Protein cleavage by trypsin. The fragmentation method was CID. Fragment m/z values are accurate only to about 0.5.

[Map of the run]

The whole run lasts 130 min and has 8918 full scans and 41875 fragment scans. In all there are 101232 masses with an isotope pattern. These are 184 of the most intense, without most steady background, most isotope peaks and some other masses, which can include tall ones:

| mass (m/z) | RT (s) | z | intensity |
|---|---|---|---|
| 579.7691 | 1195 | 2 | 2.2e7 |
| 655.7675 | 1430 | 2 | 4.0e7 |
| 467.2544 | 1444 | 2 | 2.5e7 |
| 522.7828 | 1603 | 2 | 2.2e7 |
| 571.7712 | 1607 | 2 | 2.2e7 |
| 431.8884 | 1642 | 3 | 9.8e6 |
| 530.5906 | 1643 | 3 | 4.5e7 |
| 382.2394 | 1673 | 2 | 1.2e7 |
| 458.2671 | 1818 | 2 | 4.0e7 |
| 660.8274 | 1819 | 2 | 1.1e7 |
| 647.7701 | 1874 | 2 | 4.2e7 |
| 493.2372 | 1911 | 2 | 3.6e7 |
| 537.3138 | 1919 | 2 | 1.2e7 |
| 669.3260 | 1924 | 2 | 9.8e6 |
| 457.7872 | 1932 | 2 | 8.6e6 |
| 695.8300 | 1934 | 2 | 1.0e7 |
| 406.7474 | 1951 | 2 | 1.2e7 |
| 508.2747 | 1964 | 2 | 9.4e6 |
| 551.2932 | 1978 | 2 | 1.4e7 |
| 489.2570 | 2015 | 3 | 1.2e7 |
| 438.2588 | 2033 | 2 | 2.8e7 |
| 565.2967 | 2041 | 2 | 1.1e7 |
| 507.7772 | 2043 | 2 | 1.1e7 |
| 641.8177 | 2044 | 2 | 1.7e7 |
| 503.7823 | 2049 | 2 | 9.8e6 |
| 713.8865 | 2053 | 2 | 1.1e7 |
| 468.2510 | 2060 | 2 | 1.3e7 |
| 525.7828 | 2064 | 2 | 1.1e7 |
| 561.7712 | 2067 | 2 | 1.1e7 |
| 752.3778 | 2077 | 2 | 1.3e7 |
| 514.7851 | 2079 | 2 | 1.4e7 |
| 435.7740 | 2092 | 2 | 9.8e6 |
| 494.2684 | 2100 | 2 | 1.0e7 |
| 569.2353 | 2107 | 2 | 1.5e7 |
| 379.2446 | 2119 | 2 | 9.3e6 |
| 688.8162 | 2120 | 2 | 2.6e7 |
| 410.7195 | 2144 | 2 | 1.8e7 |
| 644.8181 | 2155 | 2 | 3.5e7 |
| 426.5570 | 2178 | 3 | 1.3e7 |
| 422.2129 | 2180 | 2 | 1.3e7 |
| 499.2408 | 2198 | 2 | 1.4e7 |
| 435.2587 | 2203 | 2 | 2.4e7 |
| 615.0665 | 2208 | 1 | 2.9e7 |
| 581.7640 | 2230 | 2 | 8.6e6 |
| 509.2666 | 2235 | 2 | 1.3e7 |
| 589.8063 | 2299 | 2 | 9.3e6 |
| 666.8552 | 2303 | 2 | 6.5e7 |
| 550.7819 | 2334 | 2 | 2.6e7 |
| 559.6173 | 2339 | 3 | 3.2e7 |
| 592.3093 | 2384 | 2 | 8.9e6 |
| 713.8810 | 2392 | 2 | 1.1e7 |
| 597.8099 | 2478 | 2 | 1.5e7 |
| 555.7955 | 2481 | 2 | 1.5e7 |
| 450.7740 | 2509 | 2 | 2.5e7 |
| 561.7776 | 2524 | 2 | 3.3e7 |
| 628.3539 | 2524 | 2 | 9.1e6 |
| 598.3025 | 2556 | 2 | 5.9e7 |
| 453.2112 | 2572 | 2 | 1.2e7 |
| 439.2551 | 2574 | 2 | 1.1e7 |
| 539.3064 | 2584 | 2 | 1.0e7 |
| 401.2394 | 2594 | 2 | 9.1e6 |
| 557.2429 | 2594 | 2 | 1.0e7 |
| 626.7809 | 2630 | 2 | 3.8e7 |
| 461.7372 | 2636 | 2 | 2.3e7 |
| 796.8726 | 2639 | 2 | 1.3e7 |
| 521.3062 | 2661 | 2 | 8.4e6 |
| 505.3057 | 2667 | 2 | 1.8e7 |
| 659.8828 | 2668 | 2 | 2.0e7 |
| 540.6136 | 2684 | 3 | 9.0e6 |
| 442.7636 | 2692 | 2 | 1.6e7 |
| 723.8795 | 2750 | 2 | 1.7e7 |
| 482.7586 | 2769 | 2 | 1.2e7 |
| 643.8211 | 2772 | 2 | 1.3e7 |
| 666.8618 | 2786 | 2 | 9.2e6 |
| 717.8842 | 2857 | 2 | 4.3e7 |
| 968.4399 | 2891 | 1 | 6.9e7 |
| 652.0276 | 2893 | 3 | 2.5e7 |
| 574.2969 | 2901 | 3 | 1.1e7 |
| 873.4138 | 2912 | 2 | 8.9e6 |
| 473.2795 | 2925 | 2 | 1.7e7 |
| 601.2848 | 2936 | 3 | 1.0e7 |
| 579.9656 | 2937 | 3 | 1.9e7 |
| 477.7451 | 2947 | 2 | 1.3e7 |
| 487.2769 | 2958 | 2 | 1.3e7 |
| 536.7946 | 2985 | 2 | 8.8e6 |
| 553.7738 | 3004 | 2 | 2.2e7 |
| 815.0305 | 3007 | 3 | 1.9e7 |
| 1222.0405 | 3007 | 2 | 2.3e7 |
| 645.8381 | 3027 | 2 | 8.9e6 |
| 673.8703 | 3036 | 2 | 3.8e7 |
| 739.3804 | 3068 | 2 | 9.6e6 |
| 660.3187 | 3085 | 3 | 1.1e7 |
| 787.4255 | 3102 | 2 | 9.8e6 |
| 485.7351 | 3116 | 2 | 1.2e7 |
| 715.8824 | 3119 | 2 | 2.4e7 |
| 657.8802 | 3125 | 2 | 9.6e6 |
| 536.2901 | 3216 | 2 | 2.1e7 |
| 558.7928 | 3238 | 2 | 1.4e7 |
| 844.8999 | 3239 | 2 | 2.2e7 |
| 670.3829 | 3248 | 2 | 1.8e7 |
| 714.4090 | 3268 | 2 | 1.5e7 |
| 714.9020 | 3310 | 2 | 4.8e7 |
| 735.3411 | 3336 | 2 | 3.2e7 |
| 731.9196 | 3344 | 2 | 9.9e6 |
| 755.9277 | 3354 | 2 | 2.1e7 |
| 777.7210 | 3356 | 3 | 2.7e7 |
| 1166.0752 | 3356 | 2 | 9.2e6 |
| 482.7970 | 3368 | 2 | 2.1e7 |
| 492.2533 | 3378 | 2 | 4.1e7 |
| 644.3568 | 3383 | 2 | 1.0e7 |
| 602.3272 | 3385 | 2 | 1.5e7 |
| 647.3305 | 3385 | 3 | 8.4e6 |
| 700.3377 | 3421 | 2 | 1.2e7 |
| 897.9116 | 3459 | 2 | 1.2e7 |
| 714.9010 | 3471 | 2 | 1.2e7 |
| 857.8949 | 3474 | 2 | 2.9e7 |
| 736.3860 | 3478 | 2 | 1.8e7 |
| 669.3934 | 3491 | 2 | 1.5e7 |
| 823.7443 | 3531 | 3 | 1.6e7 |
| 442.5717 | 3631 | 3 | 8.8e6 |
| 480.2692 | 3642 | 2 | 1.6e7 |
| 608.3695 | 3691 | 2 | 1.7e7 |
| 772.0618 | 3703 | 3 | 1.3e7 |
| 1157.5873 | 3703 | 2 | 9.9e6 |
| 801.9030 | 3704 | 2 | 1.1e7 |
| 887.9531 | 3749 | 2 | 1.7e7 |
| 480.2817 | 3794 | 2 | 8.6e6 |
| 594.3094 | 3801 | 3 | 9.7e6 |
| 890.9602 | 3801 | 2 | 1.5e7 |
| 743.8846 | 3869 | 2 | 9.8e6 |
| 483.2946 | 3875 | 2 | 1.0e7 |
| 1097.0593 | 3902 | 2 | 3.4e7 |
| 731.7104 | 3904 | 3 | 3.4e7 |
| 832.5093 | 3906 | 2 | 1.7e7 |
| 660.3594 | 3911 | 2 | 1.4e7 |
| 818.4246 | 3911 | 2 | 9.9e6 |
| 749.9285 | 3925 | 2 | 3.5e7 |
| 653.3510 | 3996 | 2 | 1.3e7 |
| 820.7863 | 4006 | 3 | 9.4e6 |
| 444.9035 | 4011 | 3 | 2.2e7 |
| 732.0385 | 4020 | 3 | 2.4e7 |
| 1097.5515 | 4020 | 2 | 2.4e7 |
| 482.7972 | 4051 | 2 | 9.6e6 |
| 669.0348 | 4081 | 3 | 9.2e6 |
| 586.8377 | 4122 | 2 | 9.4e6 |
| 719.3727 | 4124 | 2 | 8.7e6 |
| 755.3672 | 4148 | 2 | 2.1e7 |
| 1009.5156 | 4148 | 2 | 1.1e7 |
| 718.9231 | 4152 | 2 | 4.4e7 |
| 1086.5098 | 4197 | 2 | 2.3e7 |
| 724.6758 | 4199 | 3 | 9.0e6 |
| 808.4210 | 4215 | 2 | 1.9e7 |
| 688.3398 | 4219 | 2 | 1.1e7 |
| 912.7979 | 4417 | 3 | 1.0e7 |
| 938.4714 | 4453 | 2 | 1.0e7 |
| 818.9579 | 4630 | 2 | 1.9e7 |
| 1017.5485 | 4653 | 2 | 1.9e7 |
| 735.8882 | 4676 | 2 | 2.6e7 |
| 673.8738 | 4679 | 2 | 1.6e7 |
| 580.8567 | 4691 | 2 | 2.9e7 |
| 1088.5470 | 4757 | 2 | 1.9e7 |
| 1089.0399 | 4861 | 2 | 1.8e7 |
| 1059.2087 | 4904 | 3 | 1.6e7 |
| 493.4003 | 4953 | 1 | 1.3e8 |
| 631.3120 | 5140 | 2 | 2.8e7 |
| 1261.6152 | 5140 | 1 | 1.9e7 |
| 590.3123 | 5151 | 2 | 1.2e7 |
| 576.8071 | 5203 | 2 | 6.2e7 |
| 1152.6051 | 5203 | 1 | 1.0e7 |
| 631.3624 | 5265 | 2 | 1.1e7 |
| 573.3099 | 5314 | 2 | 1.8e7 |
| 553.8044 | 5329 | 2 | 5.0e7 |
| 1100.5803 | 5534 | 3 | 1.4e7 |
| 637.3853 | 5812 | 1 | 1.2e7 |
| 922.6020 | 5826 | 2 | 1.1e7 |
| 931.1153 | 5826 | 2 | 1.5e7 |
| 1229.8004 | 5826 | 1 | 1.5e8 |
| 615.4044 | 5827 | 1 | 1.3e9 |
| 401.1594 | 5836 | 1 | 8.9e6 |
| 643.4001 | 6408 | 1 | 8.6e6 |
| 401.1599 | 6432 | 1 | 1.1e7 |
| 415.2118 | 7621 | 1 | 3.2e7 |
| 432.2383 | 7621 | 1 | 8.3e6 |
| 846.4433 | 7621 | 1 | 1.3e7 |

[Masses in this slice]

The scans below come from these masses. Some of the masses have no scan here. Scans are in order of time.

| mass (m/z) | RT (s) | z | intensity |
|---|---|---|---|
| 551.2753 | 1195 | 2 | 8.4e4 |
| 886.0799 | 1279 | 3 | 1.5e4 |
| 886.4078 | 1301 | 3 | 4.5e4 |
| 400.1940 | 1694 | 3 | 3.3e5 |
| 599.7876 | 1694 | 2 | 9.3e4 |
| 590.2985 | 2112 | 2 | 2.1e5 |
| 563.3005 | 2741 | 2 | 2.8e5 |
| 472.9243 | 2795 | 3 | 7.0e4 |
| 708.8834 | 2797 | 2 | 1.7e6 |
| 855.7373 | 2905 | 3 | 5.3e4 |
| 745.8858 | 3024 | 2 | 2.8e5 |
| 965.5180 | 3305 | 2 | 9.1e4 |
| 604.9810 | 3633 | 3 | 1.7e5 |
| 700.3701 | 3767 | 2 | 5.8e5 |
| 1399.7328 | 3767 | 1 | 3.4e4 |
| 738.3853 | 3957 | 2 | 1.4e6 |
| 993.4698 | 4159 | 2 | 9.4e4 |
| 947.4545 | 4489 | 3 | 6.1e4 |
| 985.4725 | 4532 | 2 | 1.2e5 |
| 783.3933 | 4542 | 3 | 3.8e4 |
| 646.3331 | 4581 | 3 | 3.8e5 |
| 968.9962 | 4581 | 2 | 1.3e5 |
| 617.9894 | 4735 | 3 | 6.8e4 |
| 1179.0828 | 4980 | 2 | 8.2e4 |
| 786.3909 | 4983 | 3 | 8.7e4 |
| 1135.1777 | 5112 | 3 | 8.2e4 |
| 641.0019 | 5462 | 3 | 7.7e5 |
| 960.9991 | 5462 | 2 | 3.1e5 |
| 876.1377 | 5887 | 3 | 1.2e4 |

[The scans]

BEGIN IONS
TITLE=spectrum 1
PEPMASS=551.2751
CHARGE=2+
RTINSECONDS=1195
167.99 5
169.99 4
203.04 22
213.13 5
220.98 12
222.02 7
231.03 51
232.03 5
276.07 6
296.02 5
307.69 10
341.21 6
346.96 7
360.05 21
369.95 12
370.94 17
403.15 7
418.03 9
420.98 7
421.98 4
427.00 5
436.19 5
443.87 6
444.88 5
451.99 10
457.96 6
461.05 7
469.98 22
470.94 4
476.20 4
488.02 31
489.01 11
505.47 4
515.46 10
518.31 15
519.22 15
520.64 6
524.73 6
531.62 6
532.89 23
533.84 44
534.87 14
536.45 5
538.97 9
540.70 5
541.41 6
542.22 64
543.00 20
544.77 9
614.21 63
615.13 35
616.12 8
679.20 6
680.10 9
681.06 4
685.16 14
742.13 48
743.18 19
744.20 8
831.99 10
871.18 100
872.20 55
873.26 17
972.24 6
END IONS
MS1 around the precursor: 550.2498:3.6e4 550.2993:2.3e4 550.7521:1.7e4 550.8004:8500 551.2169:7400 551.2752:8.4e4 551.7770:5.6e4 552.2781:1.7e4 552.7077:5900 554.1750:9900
Peptide call: TEEGAPVAAEK [0.99]
Matched peaks: 276.07 [y2 +EK]; 346.96 [y3 +A]; 418.03 [y4 +A]; 614.21 [y6 +PV]; 307.69 [y6^2]; 685.16 [y7 +A]; 742.13 [y8 +G]; 871.18 [y9 +E]; 436.19 [y9^2]; 231.03 [b2 +TE]; 360.05 [b3 +E]; 488.02 [b5 +GA]; 469.98 [b5-18]; 203.04 [a2]; 542.22 [prec-18^2]; 470.94 [b5-18 isotope]; 489.01 [b5 isotope]; 743.18 [y8 isotope]; 872.20 [y9 isotope]

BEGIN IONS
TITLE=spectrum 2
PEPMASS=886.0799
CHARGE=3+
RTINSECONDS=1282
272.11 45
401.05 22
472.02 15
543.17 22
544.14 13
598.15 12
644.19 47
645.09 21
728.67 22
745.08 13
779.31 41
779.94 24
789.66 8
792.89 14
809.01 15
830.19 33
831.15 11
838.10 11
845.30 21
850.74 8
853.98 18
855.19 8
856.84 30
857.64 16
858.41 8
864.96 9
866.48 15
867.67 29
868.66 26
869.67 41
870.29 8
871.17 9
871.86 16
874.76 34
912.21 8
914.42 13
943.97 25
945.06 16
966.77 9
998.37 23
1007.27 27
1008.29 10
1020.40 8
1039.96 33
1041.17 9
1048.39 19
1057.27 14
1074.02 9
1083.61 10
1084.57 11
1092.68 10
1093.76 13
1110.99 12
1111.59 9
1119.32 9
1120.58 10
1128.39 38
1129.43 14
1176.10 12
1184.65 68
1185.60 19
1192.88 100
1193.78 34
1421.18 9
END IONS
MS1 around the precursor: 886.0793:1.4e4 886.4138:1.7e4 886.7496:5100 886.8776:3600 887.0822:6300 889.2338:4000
Peptide call: KPAAETGAQADQSSNQQNGETAAEPR [0.99]
Matched peaks: 272.11 [y2 +PR]; 401.05 [y3 +E]; 472.02 [y4 +A]; 543.17 [y5 +A]; 644.19 [y6 +T]; 830.19 [y8 +GE]; 809.01 [y15^2]; 866.48 [y16^2 +D]; 598.15 [b6]; 728.67 [b15^2]; 792.89 [b16^2 +Q]; 856.84 [b17^2 +Q]; 1007.27 [b20^2 +NGE]; 1057.27 [b21^2 +T]; 1128.39 [b23^2 +AA]; 1192.88 [b24^2 +E]; 1048.39 [b21-18^2]; 645.09 [y6 isotope]; 831.15 [y8 isotope]

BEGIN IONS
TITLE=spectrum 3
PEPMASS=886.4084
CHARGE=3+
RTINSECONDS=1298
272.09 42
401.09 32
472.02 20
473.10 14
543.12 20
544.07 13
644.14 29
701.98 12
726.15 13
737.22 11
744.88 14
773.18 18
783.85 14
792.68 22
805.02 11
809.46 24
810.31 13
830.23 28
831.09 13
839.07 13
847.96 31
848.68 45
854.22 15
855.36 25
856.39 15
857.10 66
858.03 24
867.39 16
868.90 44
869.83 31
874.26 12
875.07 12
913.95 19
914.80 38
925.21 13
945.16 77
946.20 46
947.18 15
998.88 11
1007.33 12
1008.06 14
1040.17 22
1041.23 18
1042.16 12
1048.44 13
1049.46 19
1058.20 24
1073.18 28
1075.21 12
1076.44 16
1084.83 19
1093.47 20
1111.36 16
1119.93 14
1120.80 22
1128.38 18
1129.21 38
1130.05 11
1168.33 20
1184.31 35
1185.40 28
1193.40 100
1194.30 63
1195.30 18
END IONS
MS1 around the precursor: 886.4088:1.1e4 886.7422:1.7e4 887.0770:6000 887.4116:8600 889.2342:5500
Against scan 2, this peptide measures about 0.99 Da heavier. The peaks in common include that scan's b20^2, y2, y3, y4, y5, y6, y8 and y15^2.
Peptide call: KPAAETGAQADQSSNQQN(deam)GETAAEPR [0.95]
Matched peaks: 272.09 [y2 +PR]; 401.09 [y3 +E]; 472.02 [y4 +A]; 543.12 [y5 +A]; 644.14 [y6 +T]; 773.18 [y7 +E]; 830.23 [y8 +G]; 945.16 [y9 +N(deam)]; 1073.18 [y10 +Q]; 701.98 [y13^2 +SNQ]; 809.46 [y15^2 +QS]; 726.15 [b8]; 854.22 [b9 +Q]; 925.21 [b10 +A]; 1040.17 [b11 +D]; 1168.33 [b12 +Q]; 792.68 [b16^2]; 857.10 [b17^2 +Q]; 914.80 [b18^2 +N(deam)]; 1007.33 [b20^2 +GE]; 1058.20 [b21^2 +T]; 1093.47 [b22^2 +A]; 1129.21 [b23^2 +A]; 1193.40 [b24^2 +E]; 783.85 [b16-18^2]; 847.96 [b17-18^2]; 1119.93 [b23-18^2]; 1184.31 [b24-18^2 or y11-17]; 831.09 [y8 isotope]; 946.20 [y9 isotope]; 1041.23 [b11 isotope]

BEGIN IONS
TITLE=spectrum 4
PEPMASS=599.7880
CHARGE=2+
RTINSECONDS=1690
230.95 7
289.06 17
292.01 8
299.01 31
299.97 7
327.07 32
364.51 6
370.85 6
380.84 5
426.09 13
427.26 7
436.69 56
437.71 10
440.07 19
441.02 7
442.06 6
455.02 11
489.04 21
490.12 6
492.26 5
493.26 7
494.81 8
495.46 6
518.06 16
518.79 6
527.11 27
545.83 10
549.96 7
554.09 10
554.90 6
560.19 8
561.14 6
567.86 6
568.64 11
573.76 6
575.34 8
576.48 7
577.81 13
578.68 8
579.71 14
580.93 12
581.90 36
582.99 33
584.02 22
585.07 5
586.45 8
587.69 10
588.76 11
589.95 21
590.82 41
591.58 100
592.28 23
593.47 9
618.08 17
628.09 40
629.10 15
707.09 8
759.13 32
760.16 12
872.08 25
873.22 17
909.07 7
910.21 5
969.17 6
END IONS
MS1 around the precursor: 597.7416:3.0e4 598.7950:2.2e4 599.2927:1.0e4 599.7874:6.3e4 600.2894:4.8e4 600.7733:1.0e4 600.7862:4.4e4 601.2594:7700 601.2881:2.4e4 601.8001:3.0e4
Peptide call: YYLMTTHGGR [0.99]
Matched peaks: 289.06 [y3 +GGR]; 426.09 [y4 +H]; 527.11 [y5 +T]; 628.09 [y6 +T]; 759.13 [y7 +M]; 436.69 [y8^2 +L]; 518.06 [y9^2 +Y]; 327.07 [b2 +YY]; 440.07 [b3 +L]; 299.01 [a2]; 590.82 [prec-18^2]; 591.58 [prec-17^2]; 441.02 [b3 isotope]; 629.10 [y6 isotope]; 760.16 [y7 isotope]

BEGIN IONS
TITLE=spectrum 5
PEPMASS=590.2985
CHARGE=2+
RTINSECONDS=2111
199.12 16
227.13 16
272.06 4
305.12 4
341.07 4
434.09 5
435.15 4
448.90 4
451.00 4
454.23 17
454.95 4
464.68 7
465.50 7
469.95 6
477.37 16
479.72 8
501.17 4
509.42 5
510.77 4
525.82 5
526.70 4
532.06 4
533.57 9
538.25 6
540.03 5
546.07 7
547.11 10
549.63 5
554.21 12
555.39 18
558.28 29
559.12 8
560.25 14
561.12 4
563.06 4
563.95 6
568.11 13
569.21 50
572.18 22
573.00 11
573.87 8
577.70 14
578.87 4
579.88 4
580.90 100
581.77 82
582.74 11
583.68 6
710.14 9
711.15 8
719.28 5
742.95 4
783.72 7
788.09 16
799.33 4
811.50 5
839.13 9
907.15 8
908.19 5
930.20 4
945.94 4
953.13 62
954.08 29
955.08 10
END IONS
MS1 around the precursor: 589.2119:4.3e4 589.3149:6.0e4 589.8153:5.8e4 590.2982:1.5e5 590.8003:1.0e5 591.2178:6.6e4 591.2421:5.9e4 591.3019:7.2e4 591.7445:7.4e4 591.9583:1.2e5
Peptide call: ILNEEFEASK [0.99]
Matched peaks: 305.12 [y3 +ASK]; 434.09 [y4 +E]; 710.14 [y6 +EF]; 839.13 [y7 +E]; 953.13 [y8 +N]; 477.37 [y8^2]; 533.57 [y9^2 +L]; 227.13 [b2 +IL]; 341.07 [b3 +N]; 469.95 [b4 +E]; 563.06 [y5-18]; 199.12 [a2]; 954.08 [y8 isotope]

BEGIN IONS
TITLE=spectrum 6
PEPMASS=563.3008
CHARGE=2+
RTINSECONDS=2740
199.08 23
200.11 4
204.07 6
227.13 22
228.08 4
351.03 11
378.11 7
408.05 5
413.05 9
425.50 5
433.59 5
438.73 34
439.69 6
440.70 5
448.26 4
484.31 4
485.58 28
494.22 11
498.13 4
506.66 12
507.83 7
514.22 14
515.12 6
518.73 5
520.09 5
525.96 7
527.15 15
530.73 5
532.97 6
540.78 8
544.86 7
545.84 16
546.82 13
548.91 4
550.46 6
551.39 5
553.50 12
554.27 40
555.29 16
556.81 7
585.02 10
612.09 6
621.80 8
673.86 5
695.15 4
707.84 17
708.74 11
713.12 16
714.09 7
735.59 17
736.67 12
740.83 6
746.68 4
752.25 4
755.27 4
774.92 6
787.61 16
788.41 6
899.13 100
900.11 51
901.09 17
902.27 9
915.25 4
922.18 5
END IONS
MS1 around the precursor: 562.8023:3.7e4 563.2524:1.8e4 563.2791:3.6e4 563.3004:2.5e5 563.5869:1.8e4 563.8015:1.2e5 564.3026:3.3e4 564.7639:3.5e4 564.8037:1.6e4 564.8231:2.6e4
Peptide call: LLGEQAYFGK [0.99]
Matched peaks: 204.07 [y2 +GK]; 351.03 [y3 +F]; 514.22 [y4 +Y]; 585.02 [y5 +A]; 713.12 [y6 +Q]; 899.13 [y8 +GE]; 506.66 [y9^2 +L]; 227.13 [b2 +LL]; 413.05 [b4 +GE]; 612.09 [b6 +QA]; 922.18 [b8 +YF]; 199.08 [a2]; 554.27 [prec-18^2]; 515.12 [y4 isotope]; 714.09 [y6 isotope]; 900.11 [y8 isotope]

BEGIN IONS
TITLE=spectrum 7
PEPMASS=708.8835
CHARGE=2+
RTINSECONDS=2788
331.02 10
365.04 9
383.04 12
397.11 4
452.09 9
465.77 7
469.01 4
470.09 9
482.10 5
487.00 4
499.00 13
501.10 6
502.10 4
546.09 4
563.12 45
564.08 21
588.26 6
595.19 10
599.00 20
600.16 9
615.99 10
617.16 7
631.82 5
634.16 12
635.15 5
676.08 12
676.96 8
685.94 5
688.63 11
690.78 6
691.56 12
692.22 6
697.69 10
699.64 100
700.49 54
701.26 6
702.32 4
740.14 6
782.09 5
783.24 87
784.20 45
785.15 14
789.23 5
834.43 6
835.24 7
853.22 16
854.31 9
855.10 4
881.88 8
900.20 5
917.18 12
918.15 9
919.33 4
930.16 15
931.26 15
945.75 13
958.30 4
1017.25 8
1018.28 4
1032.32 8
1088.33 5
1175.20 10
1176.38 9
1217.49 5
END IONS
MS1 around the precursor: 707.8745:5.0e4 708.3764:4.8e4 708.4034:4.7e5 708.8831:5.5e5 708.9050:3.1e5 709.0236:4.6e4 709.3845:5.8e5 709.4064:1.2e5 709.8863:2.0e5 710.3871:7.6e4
Peptide call: QLSASFPGQAVGVR [0.99]
Matched peaks: 331.02 [y3 +GVR]; 501.10 [y5 +AV]; 783.24 [y8 +PGQ]; 465.77 [y9^2 +F]; 1088.33 [y11 +AS]; 588.26 [y12^2 +S]; 487.00 [b5]; 634.16 [b6 +F]; 383.04 [b4-17]; 469.01 [b5-18]; 470.09 [b5-17]; 699.64 [prec-18^2]; 635.15 [b6 isotope]; 784.20 [y8 isotope]

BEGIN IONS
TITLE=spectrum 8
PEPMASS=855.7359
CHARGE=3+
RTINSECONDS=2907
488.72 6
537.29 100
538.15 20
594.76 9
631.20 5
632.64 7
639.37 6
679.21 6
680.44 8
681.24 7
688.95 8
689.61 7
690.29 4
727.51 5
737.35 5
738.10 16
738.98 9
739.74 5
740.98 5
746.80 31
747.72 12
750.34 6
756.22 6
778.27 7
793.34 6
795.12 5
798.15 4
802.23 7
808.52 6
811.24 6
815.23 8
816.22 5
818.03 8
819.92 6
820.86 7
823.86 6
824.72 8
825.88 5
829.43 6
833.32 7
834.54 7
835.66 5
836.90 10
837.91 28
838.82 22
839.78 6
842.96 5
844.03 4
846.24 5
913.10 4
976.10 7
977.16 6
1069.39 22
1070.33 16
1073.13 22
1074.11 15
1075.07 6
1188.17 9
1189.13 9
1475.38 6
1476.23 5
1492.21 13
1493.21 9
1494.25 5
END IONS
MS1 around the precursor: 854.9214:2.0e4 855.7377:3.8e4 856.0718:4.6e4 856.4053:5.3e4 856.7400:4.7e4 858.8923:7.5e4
Peptide call: QMLEENKEYIVDPPTVETC(cam)NR [0.90]
Matched peaks: 976.10 [y8]; 1073.13 [y9 +P]; 537.29 [y9^2]; 1188.17 [y10 +D]; 594.76 [y10^2]; 1492.21 [b12]; 746.80 [b12^2]; 795.12 [b13^2 +P]; 680.44 [b11-18^2 or b11-17^2]; 738.10 [b12-17^2 or b12-18^2]; 837.91 [y14-18^2 or y14-17^2]; 1074.11 [y9 isotope]; 1493.21 [b12 isotope]

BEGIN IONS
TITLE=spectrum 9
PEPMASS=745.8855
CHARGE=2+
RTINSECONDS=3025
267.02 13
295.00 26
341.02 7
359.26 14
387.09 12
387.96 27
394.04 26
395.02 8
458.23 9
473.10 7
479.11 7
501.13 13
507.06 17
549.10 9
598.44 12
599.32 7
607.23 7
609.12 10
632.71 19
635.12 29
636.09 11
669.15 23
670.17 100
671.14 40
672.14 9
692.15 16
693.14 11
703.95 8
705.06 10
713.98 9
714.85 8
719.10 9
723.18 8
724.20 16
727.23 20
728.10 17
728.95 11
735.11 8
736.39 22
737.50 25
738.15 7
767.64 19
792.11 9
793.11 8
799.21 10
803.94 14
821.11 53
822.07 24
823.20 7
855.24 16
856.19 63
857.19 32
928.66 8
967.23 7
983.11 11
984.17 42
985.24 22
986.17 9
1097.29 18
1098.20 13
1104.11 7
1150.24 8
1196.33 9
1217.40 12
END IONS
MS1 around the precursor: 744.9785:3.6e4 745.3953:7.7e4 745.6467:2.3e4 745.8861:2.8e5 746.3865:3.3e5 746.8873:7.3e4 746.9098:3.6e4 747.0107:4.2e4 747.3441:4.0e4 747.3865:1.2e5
Peptide call: YMVIQGEPN(deam)AVIR [0.95]
Matched peaks: 387.09 [y3 +VIR]; 458.23 [y4 +A]; 670.17 [y6 +PN(deam)]; 799.21 [y7 +E]; 856.19 [y8 +G]; 984.17 [y9 +Q]; 1097.29 [y10 +I]; 549.10 [y10^2]; 1196.33 [y11 +V]; 295.00 [b2 +YM]; 394.04 [b3 +V]; 507.06 [b4 +I]; 635.12 [b5 +Q]; 692.15 [b6 +G]; 821.11 [b7 +E]; 1104.11 [b10 +PN(deam)A]; 967.23 [y9-17]; 267.02 [a2]; 479.11 [a4]; 607.23 [a5]; 395.02 [b3 isotope]; 636.09 [b5 isotope]; 671.14 [y6 isotope]; 822.07 [b7 isotope]; 857.19 [y8 isotope]; 985.24 [y9 isotope]; 1098.20 [y10 isotope]

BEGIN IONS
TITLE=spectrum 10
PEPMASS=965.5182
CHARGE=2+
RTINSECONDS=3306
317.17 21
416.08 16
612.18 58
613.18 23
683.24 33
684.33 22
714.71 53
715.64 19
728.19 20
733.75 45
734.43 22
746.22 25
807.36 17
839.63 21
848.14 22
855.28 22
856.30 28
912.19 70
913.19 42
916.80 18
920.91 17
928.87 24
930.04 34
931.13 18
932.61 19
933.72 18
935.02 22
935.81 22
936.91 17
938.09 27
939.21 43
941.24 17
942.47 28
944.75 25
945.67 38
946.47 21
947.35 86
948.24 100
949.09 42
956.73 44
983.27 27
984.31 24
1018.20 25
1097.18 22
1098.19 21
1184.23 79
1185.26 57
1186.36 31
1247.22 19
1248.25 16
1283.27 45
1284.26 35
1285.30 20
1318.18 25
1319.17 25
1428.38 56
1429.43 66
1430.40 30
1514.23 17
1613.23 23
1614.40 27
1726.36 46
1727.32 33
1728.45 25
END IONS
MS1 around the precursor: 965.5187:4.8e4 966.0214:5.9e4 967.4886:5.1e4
Peptide call: no confident match

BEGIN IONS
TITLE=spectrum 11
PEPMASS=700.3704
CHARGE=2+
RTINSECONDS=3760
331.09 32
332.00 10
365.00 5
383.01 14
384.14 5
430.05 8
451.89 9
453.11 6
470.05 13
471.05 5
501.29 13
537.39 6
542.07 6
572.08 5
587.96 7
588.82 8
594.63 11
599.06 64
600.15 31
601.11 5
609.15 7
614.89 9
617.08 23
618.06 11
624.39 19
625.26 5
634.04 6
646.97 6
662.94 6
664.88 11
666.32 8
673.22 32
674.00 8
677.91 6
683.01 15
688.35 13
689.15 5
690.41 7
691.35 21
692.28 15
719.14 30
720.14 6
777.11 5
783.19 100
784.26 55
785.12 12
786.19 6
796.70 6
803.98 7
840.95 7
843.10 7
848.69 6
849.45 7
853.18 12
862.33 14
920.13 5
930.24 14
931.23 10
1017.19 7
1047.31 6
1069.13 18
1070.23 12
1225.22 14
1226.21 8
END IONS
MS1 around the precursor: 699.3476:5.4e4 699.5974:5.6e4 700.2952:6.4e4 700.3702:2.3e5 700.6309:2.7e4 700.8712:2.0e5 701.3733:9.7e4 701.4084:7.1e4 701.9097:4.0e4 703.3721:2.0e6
Relative to scan 7, the neutral mass is about 17.03 Da lighter. The peaks in common include scan 7's y3, y5 and y8. Shifted by that mass: scan 7's b5 to 470.05, b6 to 617.08.
Peptide call: (pyro)-QLSASFPGQAVGVR [0.99]
Matched peaks: 331.09 [y3 +GVR]; 430.05 [y4 +V]; 501.29 [y5 +A]; 783.19 [y8 +PGQ]; 930.24 [y9 +F]; 383.01 [b4]; 470.05 [b5 +S]; 617.08 [b6 +F]; 1069.13 [b11]; 1225.22 [b13 +GV]; 365.00 [b4-18]; 451.89 [b5-18]; 599.06 [b6-18]; 691.35 [prec-18^2]; 384.14 [b4 isotope]; 471.05 [b5 isotope]; 600.15 [b6-18 isotope]; 618.06 [b6 isotope]; 784.26 [y8 isotope]; 931.23 [y9 isotope]; 1070.23 [b11 isotope]; 1226.21 [b13 isotope]

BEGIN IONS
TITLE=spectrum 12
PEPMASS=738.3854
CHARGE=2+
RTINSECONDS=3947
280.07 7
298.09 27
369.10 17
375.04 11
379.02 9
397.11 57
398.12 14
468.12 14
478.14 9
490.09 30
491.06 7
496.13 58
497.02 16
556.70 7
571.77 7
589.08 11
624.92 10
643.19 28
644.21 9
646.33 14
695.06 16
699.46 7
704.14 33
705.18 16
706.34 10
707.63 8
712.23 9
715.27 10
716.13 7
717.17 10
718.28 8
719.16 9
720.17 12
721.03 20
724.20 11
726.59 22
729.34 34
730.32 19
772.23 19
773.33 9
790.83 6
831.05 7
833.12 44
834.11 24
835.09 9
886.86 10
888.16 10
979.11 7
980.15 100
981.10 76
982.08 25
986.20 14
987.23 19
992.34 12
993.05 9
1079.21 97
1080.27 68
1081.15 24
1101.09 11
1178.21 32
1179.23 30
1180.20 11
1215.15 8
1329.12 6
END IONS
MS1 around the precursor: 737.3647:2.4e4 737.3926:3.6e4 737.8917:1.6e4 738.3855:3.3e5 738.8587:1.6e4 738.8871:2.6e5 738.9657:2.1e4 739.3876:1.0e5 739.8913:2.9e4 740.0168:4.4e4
Peptide call: SPIVVFEDVDLDK [0.95]
Matched peaks: 375.04 [y3 +LDK]; 490.09 [y4 +D]; 589.08 [y5 +V]; 704.14 [y6 +D]; 833.12 [y7 +E]; 980.15 [y8 +F]; 1079.21 [y9 +V]; 646.33 [y11^2 +IV]; 298.09 [b3 +SPI]; 397.11 [b4 +V]; 496.13 [b5 +V]; 643.19 [b6 +F]; 772.23 [b7 +E]; 986.20 [b9 +DV]; 280.07 [b3-18]; 379.02 [b4-18]; 478.14 [b5-18]; 369.10 [a4]; 468.12 [a5]; 729.34 [prec-18^2]; 398.12 [b4 isotope]; 491.06 [y4 isotope]; 497.02 [b5 isotope]; 644.21 [b6 isotope]; 705.18 [y6 isotope]; 773.33 [b7 isotope]; 834.11 [y7 isotope]; 981.10 [y8 isotope]; 1080.27 [y9 isotope]

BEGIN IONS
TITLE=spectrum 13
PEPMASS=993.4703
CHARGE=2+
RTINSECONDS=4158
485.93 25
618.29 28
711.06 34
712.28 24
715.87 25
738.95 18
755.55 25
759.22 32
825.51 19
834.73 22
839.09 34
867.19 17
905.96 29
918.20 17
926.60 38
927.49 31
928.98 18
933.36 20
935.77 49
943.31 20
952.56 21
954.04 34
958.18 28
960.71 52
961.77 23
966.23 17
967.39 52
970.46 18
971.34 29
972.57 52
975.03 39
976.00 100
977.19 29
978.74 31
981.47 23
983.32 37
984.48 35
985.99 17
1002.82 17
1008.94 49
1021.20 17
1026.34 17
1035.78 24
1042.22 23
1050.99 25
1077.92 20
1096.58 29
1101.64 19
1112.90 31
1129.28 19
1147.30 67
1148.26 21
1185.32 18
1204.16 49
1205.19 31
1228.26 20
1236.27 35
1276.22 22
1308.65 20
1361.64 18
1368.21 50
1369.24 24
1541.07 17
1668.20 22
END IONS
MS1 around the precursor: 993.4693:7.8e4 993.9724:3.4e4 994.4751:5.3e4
Peptide call: not identified

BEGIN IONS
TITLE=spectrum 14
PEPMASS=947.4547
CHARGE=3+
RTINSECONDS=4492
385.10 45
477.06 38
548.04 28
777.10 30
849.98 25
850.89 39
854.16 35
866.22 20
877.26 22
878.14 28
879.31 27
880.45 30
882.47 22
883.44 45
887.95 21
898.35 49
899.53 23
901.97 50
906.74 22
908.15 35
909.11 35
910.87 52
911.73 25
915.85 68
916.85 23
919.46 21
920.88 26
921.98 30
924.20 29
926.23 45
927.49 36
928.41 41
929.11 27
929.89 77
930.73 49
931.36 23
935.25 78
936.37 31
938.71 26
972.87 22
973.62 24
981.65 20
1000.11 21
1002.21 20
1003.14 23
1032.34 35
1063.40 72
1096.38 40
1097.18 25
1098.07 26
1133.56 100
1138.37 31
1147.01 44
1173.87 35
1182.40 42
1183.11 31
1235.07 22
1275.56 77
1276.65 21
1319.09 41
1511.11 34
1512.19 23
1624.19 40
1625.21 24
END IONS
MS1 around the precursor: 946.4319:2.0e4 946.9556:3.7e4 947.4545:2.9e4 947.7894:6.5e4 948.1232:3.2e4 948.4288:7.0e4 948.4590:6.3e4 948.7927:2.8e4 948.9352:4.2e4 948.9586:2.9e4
Peptide call: TYHGNGINFGDGFVEVLAATQTAGESGK [0.90]
Matched peaks: 477.06 [y5]; 548.04 [y6 +A]; 1133.56 [y12]; 910.87 [b17^2]; 1032.34 [b20^2 +AAT]; 1096.38 [b21^2 +Q]; 1147.01 [b22^2 +T]; 1182.40 [b23^2 +A]; 1275.56 [b25^2 +GE]; 1319.09 [b26^2 +S]; 931.36 [y10-18]; 972.87 [b19-18^2]

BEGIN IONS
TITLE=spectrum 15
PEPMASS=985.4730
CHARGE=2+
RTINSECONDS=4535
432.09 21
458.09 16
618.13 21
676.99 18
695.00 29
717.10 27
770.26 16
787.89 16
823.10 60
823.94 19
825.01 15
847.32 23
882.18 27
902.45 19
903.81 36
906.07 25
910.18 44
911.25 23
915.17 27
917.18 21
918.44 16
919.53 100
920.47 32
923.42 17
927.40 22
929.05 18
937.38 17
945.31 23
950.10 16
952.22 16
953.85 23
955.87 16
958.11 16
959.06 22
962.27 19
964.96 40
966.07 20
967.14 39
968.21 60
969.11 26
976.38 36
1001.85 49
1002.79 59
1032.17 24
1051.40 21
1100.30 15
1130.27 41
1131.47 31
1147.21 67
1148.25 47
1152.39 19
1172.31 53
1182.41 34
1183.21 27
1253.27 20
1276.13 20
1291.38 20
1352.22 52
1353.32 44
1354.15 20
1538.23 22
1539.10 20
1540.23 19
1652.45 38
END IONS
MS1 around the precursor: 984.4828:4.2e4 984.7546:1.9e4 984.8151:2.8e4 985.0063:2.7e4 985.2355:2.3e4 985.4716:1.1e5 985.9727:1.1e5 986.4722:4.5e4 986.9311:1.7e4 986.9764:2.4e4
Peptide call: IYMDATKPDFAVGELWN [0.99]
Matched peaks: 432.09 [y3 +LWN]; 618.13 [y5 +GE]; 717.10 [y6 +V]; 1147.21 [y10]; 847.32 [y15^2]; 695.00 [b6]; 823.10 [b7 +K]; 1182.41 [b10 +PDF]; 1253.27 [b11 +A]; 1352.22 [b12 +V]; 917.18 [y8-18]; 1032.17 [y9-18]; 676.99 [b6-18]; 976.38 [prec-18^2]; 823.94 [b7 isotope]; 1148.25 [y10 isotope]; 1183.21 [b10 isotope]; 1353.32 [b12 isotope]

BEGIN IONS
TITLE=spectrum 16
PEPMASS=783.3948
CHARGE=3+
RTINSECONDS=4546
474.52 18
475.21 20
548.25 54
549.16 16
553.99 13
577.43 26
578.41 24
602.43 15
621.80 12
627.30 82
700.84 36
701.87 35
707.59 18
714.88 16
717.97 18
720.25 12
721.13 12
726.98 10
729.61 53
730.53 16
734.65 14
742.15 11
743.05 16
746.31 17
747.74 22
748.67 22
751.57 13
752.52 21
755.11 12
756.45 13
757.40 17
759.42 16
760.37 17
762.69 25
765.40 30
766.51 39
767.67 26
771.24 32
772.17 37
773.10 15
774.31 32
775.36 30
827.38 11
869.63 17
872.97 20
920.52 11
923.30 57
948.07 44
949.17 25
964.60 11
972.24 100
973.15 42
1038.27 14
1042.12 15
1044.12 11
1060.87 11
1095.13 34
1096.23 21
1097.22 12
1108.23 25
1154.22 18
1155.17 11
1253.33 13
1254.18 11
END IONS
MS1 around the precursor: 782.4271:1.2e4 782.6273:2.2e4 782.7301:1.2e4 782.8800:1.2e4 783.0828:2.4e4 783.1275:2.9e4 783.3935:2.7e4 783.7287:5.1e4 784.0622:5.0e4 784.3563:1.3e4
Peptide call: VQNVIEDDQIVFPEEAVFEK [0.35]; else something else [0.65]
Matched peaks: 548.25 [y9^2]; 627.30 [b11^2]; 700.84 [b12^2 +F]

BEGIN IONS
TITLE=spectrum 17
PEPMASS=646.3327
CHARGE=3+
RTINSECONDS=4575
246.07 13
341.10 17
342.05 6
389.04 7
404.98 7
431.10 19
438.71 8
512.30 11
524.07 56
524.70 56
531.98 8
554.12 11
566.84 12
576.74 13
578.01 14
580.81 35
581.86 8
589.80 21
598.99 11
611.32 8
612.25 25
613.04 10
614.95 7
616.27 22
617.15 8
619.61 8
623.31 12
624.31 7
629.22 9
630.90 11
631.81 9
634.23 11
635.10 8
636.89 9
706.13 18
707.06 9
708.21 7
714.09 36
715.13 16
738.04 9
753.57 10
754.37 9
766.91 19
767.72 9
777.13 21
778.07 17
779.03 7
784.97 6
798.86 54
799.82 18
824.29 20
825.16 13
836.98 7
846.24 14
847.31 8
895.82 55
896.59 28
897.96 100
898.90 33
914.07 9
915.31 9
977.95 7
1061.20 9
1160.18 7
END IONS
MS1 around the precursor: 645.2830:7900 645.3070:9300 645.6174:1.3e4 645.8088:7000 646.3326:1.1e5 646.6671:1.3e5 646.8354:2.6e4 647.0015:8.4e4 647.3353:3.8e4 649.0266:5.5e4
Peptide call: AAFDPLVAEFVAQM(ox)GQVK [0.99]
Matched peaks: 246.07 [y2 +VK]; 431.10 [y4 +GQ]; 578.01 [y5 +M(ox)]; 706.13 [y6 +Q]; 777.13 [y7 +A]; 389.04 [y7^2]; 438.71 [y8^2 +V]; 512.30 [y9^2 +F]; 576.74 [y10^2 +E]; 612.25 [y11^2 +A]; 766.91 [y14^2 +PLV]; 824.29 [y15^2 +D]; 897.96 [y16^2 +F]; 404.98 [b4]; 614.95 [b6 +PL]; 714.09 [b7 +V]; 784.97 [b8 +A]; 914.07 [b9 +E]; 1061.20 [b10 +F]; 1160.18 [b11 +V]; 580.81 [b11^2]; 616.27 [b12^2 +A]; 753.57 [b14^2 +QM(ox)]; 846.24 [b16^2 +GQ]; 895.82 [b17^2 +V]; 707.06 [y6 isotope]; 715.13 [b7 isotope]

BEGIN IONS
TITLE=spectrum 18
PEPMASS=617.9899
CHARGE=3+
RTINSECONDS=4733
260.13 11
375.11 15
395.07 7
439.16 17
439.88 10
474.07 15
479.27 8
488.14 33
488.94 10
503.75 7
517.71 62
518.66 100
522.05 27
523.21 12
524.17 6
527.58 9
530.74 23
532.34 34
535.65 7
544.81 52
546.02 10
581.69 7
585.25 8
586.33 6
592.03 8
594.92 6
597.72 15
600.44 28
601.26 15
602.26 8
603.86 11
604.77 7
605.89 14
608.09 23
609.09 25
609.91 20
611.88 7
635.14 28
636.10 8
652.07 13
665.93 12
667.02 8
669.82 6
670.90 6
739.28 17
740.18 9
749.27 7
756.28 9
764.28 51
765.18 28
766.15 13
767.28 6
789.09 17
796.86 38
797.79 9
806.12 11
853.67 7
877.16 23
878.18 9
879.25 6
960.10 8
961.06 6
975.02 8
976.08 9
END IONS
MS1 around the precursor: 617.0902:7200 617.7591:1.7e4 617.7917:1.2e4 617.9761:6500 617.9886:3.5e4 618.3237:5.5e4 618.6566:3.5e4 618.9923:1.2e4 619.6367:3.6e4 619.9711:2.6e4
Peptide call: IKDPDGYWIEIFDLK [0.99]
Matched peaks: 260.13 [y2 +LK]; 375.11 [y3 +D]; 522.05 [y4 +F]; 635.14 [y5 +I]; 764.28 [y6 +E]; 877.16 [y7 +I]; 439.16 [y7^2]; 532.34 [y8^2 +W]; 806.12 [y13^2]; 789.09 [b7]; 395.07 [b7^2]; 488.14 [b8^2 +W]; 544.81 [b9^2 +I]; 665.93 [b11^2 +EI]; 796.86 [b13^2 +FD]; 608.09 [b6-18]; 535.65 [b9-18^2]; 609.09 [b10^2 or b6-17]; 739.28 [b12^2 or y12-18^2]; 611.88 [prec-18^3]; 523.21 [y4 isotope]; 636.10 [y5 isotope]; 765.18 [y6 isotope]; 878.18 [y7 isotope]

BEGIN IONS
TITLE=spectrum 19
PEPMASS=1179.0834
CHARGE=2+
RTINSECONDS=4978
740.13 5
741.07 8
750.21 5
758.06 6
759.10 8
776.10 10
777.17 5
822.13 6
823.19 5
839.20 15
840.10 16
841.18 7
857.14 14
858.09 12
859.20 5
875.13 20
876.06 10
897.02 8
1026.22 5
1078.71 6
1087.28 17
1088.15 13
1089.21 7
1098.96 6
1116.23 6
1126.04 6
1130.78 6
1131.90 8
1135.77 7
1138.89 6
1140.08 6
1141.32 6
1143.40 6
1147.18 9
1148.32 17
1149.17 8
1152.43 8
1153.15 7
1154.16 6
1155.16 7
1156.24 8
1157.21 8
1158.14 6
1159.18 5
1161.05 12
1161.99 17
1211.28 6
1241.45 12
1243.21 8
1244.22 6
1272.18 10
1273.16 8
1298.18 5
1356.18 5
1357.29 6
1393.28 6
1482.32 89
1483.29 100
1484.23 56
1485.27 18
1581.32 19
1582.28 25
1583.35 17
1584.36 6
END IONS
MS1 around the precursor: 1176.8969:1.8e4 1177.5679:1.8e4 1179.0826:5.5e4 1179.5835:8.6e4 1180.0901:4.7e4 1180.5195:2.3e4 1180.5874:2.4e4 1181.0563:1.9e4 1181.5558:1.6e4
Peptide call: SSTSWNIVPSSWQFGQTFIGK [0.90]
Matched peaks: 750.21 [y7]; 1211.28 [y10 +WQF]; 1482.32 [y13 +PSS]; 1581.32 [y14 +V]; 776.10 [b7]; 875.13 [b8 +V]; 758.06 [b7-18]; 759.10 [b7-17]; 857.14 [b8-18]; 777.17 [b7 isotope]; 876.06 [b8 isotope]; 1483.29 [y13 isotope]

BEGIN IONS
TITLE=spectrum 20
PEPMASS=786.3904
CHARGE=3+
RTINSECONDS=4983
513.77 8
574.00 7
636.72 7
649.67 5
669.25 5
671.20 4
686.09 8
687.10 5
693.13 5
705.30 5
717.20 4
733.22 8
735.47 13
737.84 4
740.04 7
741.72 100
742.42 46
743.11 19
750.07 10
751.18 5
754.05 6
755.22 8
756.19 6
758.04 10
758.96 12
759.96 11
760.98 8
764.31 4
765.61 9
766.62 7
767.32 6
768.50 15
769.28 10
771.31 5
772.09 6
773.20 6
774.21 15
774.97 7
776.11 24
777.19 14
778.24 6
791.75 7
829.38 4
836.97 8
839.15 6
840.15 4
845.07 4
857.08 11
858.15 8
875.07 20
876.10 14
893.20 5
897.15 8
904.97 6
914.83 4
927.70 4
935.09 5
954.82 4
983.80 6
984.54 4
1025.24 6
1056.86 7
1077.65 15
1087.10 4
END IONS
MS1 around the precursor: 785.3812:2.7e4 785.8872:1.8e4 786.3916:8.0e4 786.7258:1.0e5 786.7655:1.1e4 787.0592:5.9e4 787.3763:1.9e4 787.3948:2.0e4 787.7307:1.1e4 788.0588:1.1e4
Same neutral mass as scan 19, in a different charge state and at about the same time. The peaks in common include that scan's b7, b8 and y7.
Peptide call: SSTSWNIVPSSWQFGQTFIGK [0.90]
Matched peaks: 750.07 [y7]; 1025.24 [y9 +QF]; 649.67 [y11^2 +SW]; 741.72 [y13^2 +PS]; 776.11 [b7]; 875.07 [b8 +V]; 1077.65 [b19^2]; 758.04 [b7-18]; 857.08 [b8-18]; 751.18 [y7 isotope]; 777.19 [b7 isotope]

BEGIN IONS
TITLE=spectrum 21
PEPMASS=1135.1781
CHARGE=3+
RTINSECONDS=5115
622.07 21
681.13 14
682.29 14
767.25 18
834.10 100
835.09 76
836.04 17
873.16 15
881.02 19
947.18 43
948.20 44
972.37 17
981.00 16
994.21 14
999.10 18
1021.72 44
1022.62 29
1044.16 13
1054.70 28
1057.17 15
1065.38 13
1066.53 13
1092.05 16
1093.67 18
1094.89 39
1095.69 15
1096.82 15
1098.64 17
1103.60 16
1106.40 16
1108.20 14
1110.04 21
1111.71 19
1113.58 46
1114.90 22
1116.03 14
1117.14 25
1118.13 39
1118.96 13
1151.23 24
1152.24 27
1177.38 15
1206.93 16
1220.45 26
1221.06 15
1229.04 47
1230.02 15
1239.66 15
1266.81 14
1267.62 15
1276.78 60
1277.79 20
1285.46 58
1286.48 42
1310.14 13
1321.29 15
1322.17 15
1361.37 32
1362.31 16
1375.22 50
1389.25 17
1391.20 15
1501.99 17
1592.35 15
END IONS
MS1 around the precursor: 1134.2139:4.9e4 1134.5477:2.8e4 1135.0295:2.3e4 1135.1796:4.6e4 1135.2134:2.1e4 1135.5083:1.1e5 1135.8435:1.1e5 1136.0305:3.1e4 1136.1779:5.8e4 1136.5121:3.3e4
Peptide call: SPNDHSSFGSFFSAQSEDDPLGFLPDGYLNR [0.90]
Matched peaks: 622.07 [y5]; 834.10 [y7 +PD]; 947.18 [y8 +L]; 1151.23 [y10 +GF]; 1361.37 [y12 +PL]; 681.13 [y12^2]; 1266.81 [y23^2]; 1310.14 [b12]; 1021.72 [b19^2]; 1229.04 [b23^2]; 1285.46 [b24^2 +L]; 1391.20 [b26^2 +PD]; 999.10 [b10-17]; 1362.31 [y12 isotope]

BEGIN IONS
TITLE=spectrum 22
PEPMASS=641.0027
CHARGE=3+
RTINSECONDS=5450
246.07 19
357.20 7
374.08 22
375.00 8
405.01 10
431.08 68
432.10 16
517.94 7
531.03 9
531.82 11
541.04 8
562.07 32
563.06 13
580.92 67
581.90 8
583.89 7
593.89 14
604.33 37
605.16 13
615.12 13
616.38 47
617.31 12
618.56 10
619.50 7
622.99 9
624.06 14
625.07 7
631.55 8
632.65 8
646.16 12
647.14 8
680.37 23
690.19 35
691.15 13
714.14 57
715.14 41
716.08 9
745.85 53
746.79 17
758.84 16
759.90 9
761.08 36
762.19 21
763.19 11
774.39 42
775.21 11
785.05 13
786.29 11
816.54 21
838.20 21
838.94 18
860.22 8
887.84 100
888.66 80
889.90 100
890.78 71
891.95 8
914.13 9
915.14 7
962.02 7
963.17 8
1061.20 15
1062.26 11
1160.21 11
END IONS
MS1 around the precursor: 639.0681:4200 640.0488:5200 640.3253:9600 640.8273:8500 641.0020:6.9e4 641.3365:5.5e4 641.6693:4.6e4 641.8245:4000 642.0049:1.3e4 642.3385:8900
Compared with scan 17, the neutral mass is about 15.99 Da lighter. Recurring here: that scan's b4, b6, b7, b11^2, b12^2, y2 and y4. Moved by the same mass, divided by the ion's charge: that scan's b14^2 to 745.85, b16^2 to 838.20, b17^2 to 887.84, y5 to 562.07, y6 to 690.19.
Peptide call: AAFDPLVAEFVAQMGQVK [0.99]
Matched peaks: 246.07 [y2 +VK]; 374.08 [y3 +Q]; 431.08 [y4 +G]; 562.07 [y5 +M]; 690.19 [y6 +Q]; 761.08 [y7 +A]; 860.22 [y8 +V]; 604.33 [y11^2 +AEF]; 758.84 [y14^2 +PLV]; 816.54 [y15^2 +D]; 889.90 [y16^2 +F]; 405.01 [b4]; 615.12 [b6 +PL]; 714.14 [b7 +V]; 531.03 [b10^2 +AEF]; 580.92 [b11^2 +V]; 616.38 [b12^2 +A]; 680.37 [b13^2 +Q]; 745.85 [b14^2 +M]; 774.39 [b15^2 +G]; 838.20 [b16^2 +Q]; 887.84 [b17^2 +V]; 357.20 [y3-17]; 432.10 [y4 isotope]; 563.06 [y5 isotope]; 691.15 [y6 isotope]; 762.19 [y7 isotope]

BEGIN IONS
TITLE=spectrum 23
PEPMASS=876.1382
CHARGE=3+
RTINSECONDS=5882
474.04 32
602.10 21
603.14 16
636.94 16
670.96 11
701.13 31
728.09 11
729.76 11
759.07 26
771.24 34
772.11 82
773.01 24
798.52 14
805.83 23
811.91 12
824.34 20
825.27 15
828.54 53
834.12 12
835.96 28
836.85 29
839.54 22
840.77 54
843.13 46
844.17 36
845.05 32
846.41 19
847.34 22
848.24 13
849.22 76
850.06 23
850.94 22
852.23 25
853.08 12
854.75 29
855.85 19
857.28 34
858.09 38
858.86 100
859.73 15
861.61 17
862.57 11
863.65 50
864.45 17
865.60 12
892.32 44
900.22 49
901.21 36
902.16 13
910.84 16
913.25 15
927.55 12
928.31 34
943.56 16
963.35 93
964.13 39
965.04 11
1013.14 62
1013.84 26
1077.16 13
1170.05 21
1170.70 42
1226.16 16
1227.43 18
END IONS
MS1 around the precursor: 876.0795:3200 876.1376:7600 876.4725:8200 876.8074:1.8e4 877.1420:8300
Peptide call: LGPSAPTNYALEGSIAIAGAAVQWLR [0.90]
Matched peaks: 474.04 [y3 +WLR]; 602.10 [y4 +Q]; 701.13 [y5 +V]; 772.11 [y6 +A]; 843.13 [y7 +A]; 900.22 [y8 +G]; 771.24 [y15^2]; 828.54 [b17^2]; 892.32 [b19^2 +AG]; 928.31 [b20^2 +A]; 963.35 [b21^2 +A]; 1013.14 [b22^2 +V]; 1077.16 [b23^2 +Q]; 1170.05 [b24^2 +W]; 863.65 [b18^2 or y17^2]; 773.01 [y6 isotope]

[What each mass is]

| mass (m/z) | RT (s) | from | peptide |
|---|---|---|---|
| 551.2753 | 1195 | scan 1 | TEEGAPVAAEK |
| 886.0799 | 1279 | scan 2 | KPAAETGAQADQSSNQQNGETAAEPR |
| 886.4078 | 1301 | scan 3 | KPAAETGAQADQSSNQQN(deam)GETAAEPR |
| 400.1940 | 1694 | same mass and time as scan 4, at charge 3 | YYLMTTHGGR |
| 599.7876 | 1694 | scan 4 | YYLMTTHGGR |
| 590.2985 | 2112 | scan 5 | ILNEEFEASK |
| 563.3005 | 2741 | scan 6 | LLGEQAYFGK |
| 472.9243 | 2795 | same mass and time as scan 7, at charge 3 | QLSASFPGQAVGVR |
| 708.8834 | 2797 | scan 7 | QLSASFPGQAVGVR |
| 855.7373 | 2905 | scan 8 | QMLEENKEYIVDPPTVETC(cam)NR |
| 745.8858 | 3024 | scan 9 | YMVIQGEPN(deam)AVIR |
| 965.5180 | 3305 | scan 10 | not assigned |
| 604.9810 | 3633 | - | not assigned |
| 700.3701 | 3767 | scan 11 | (pyro)-QLSASFPGQAVGVR |
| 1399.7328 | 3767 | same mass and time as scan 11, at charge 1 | (pyro)-QLSASFPGQAVGVR |
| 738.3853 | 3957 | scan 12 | SPIVVFEDVDLDK |
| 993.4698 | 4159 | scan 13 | not assigned |
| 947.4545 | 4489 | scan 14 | TYHGNGINFGDGFVEVLAATQTAGESGK |
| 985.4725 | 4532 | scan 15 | IYMDATKPDFAVGELWN |
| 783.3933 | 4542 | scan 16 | VQNVIEDDQIVFPEEAVFEK (only a guess) |
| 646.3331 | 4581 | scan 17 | AAFDPLVAEFVAQM(ox)GQVK |
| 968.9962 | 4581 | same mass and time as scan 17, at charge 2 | AAFDPLVAEFVAQM(ox)GQVK |
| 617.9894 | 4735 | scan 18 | IKDPDGYWIEIFDLK |
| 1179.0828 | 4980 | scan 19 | SSTSWNIVPSSWQFGQTFIGK |
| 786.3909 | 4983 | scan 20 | SSTSWNIVPSSWQFGQTFIGK |
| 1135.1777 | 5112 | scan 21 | SPNDHSSFGSFFSAQSEDDPLGFLPDGYLNR |
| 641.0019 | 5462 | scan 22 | AAFDPLVAEFVAQMGQVK |
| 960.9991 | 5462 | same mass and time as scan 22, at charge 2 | AAFDPLVAEFVAQMGQVK |
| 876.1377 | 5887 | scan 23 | LGPSAPTNYALEGSIAIAGAAVQWLR |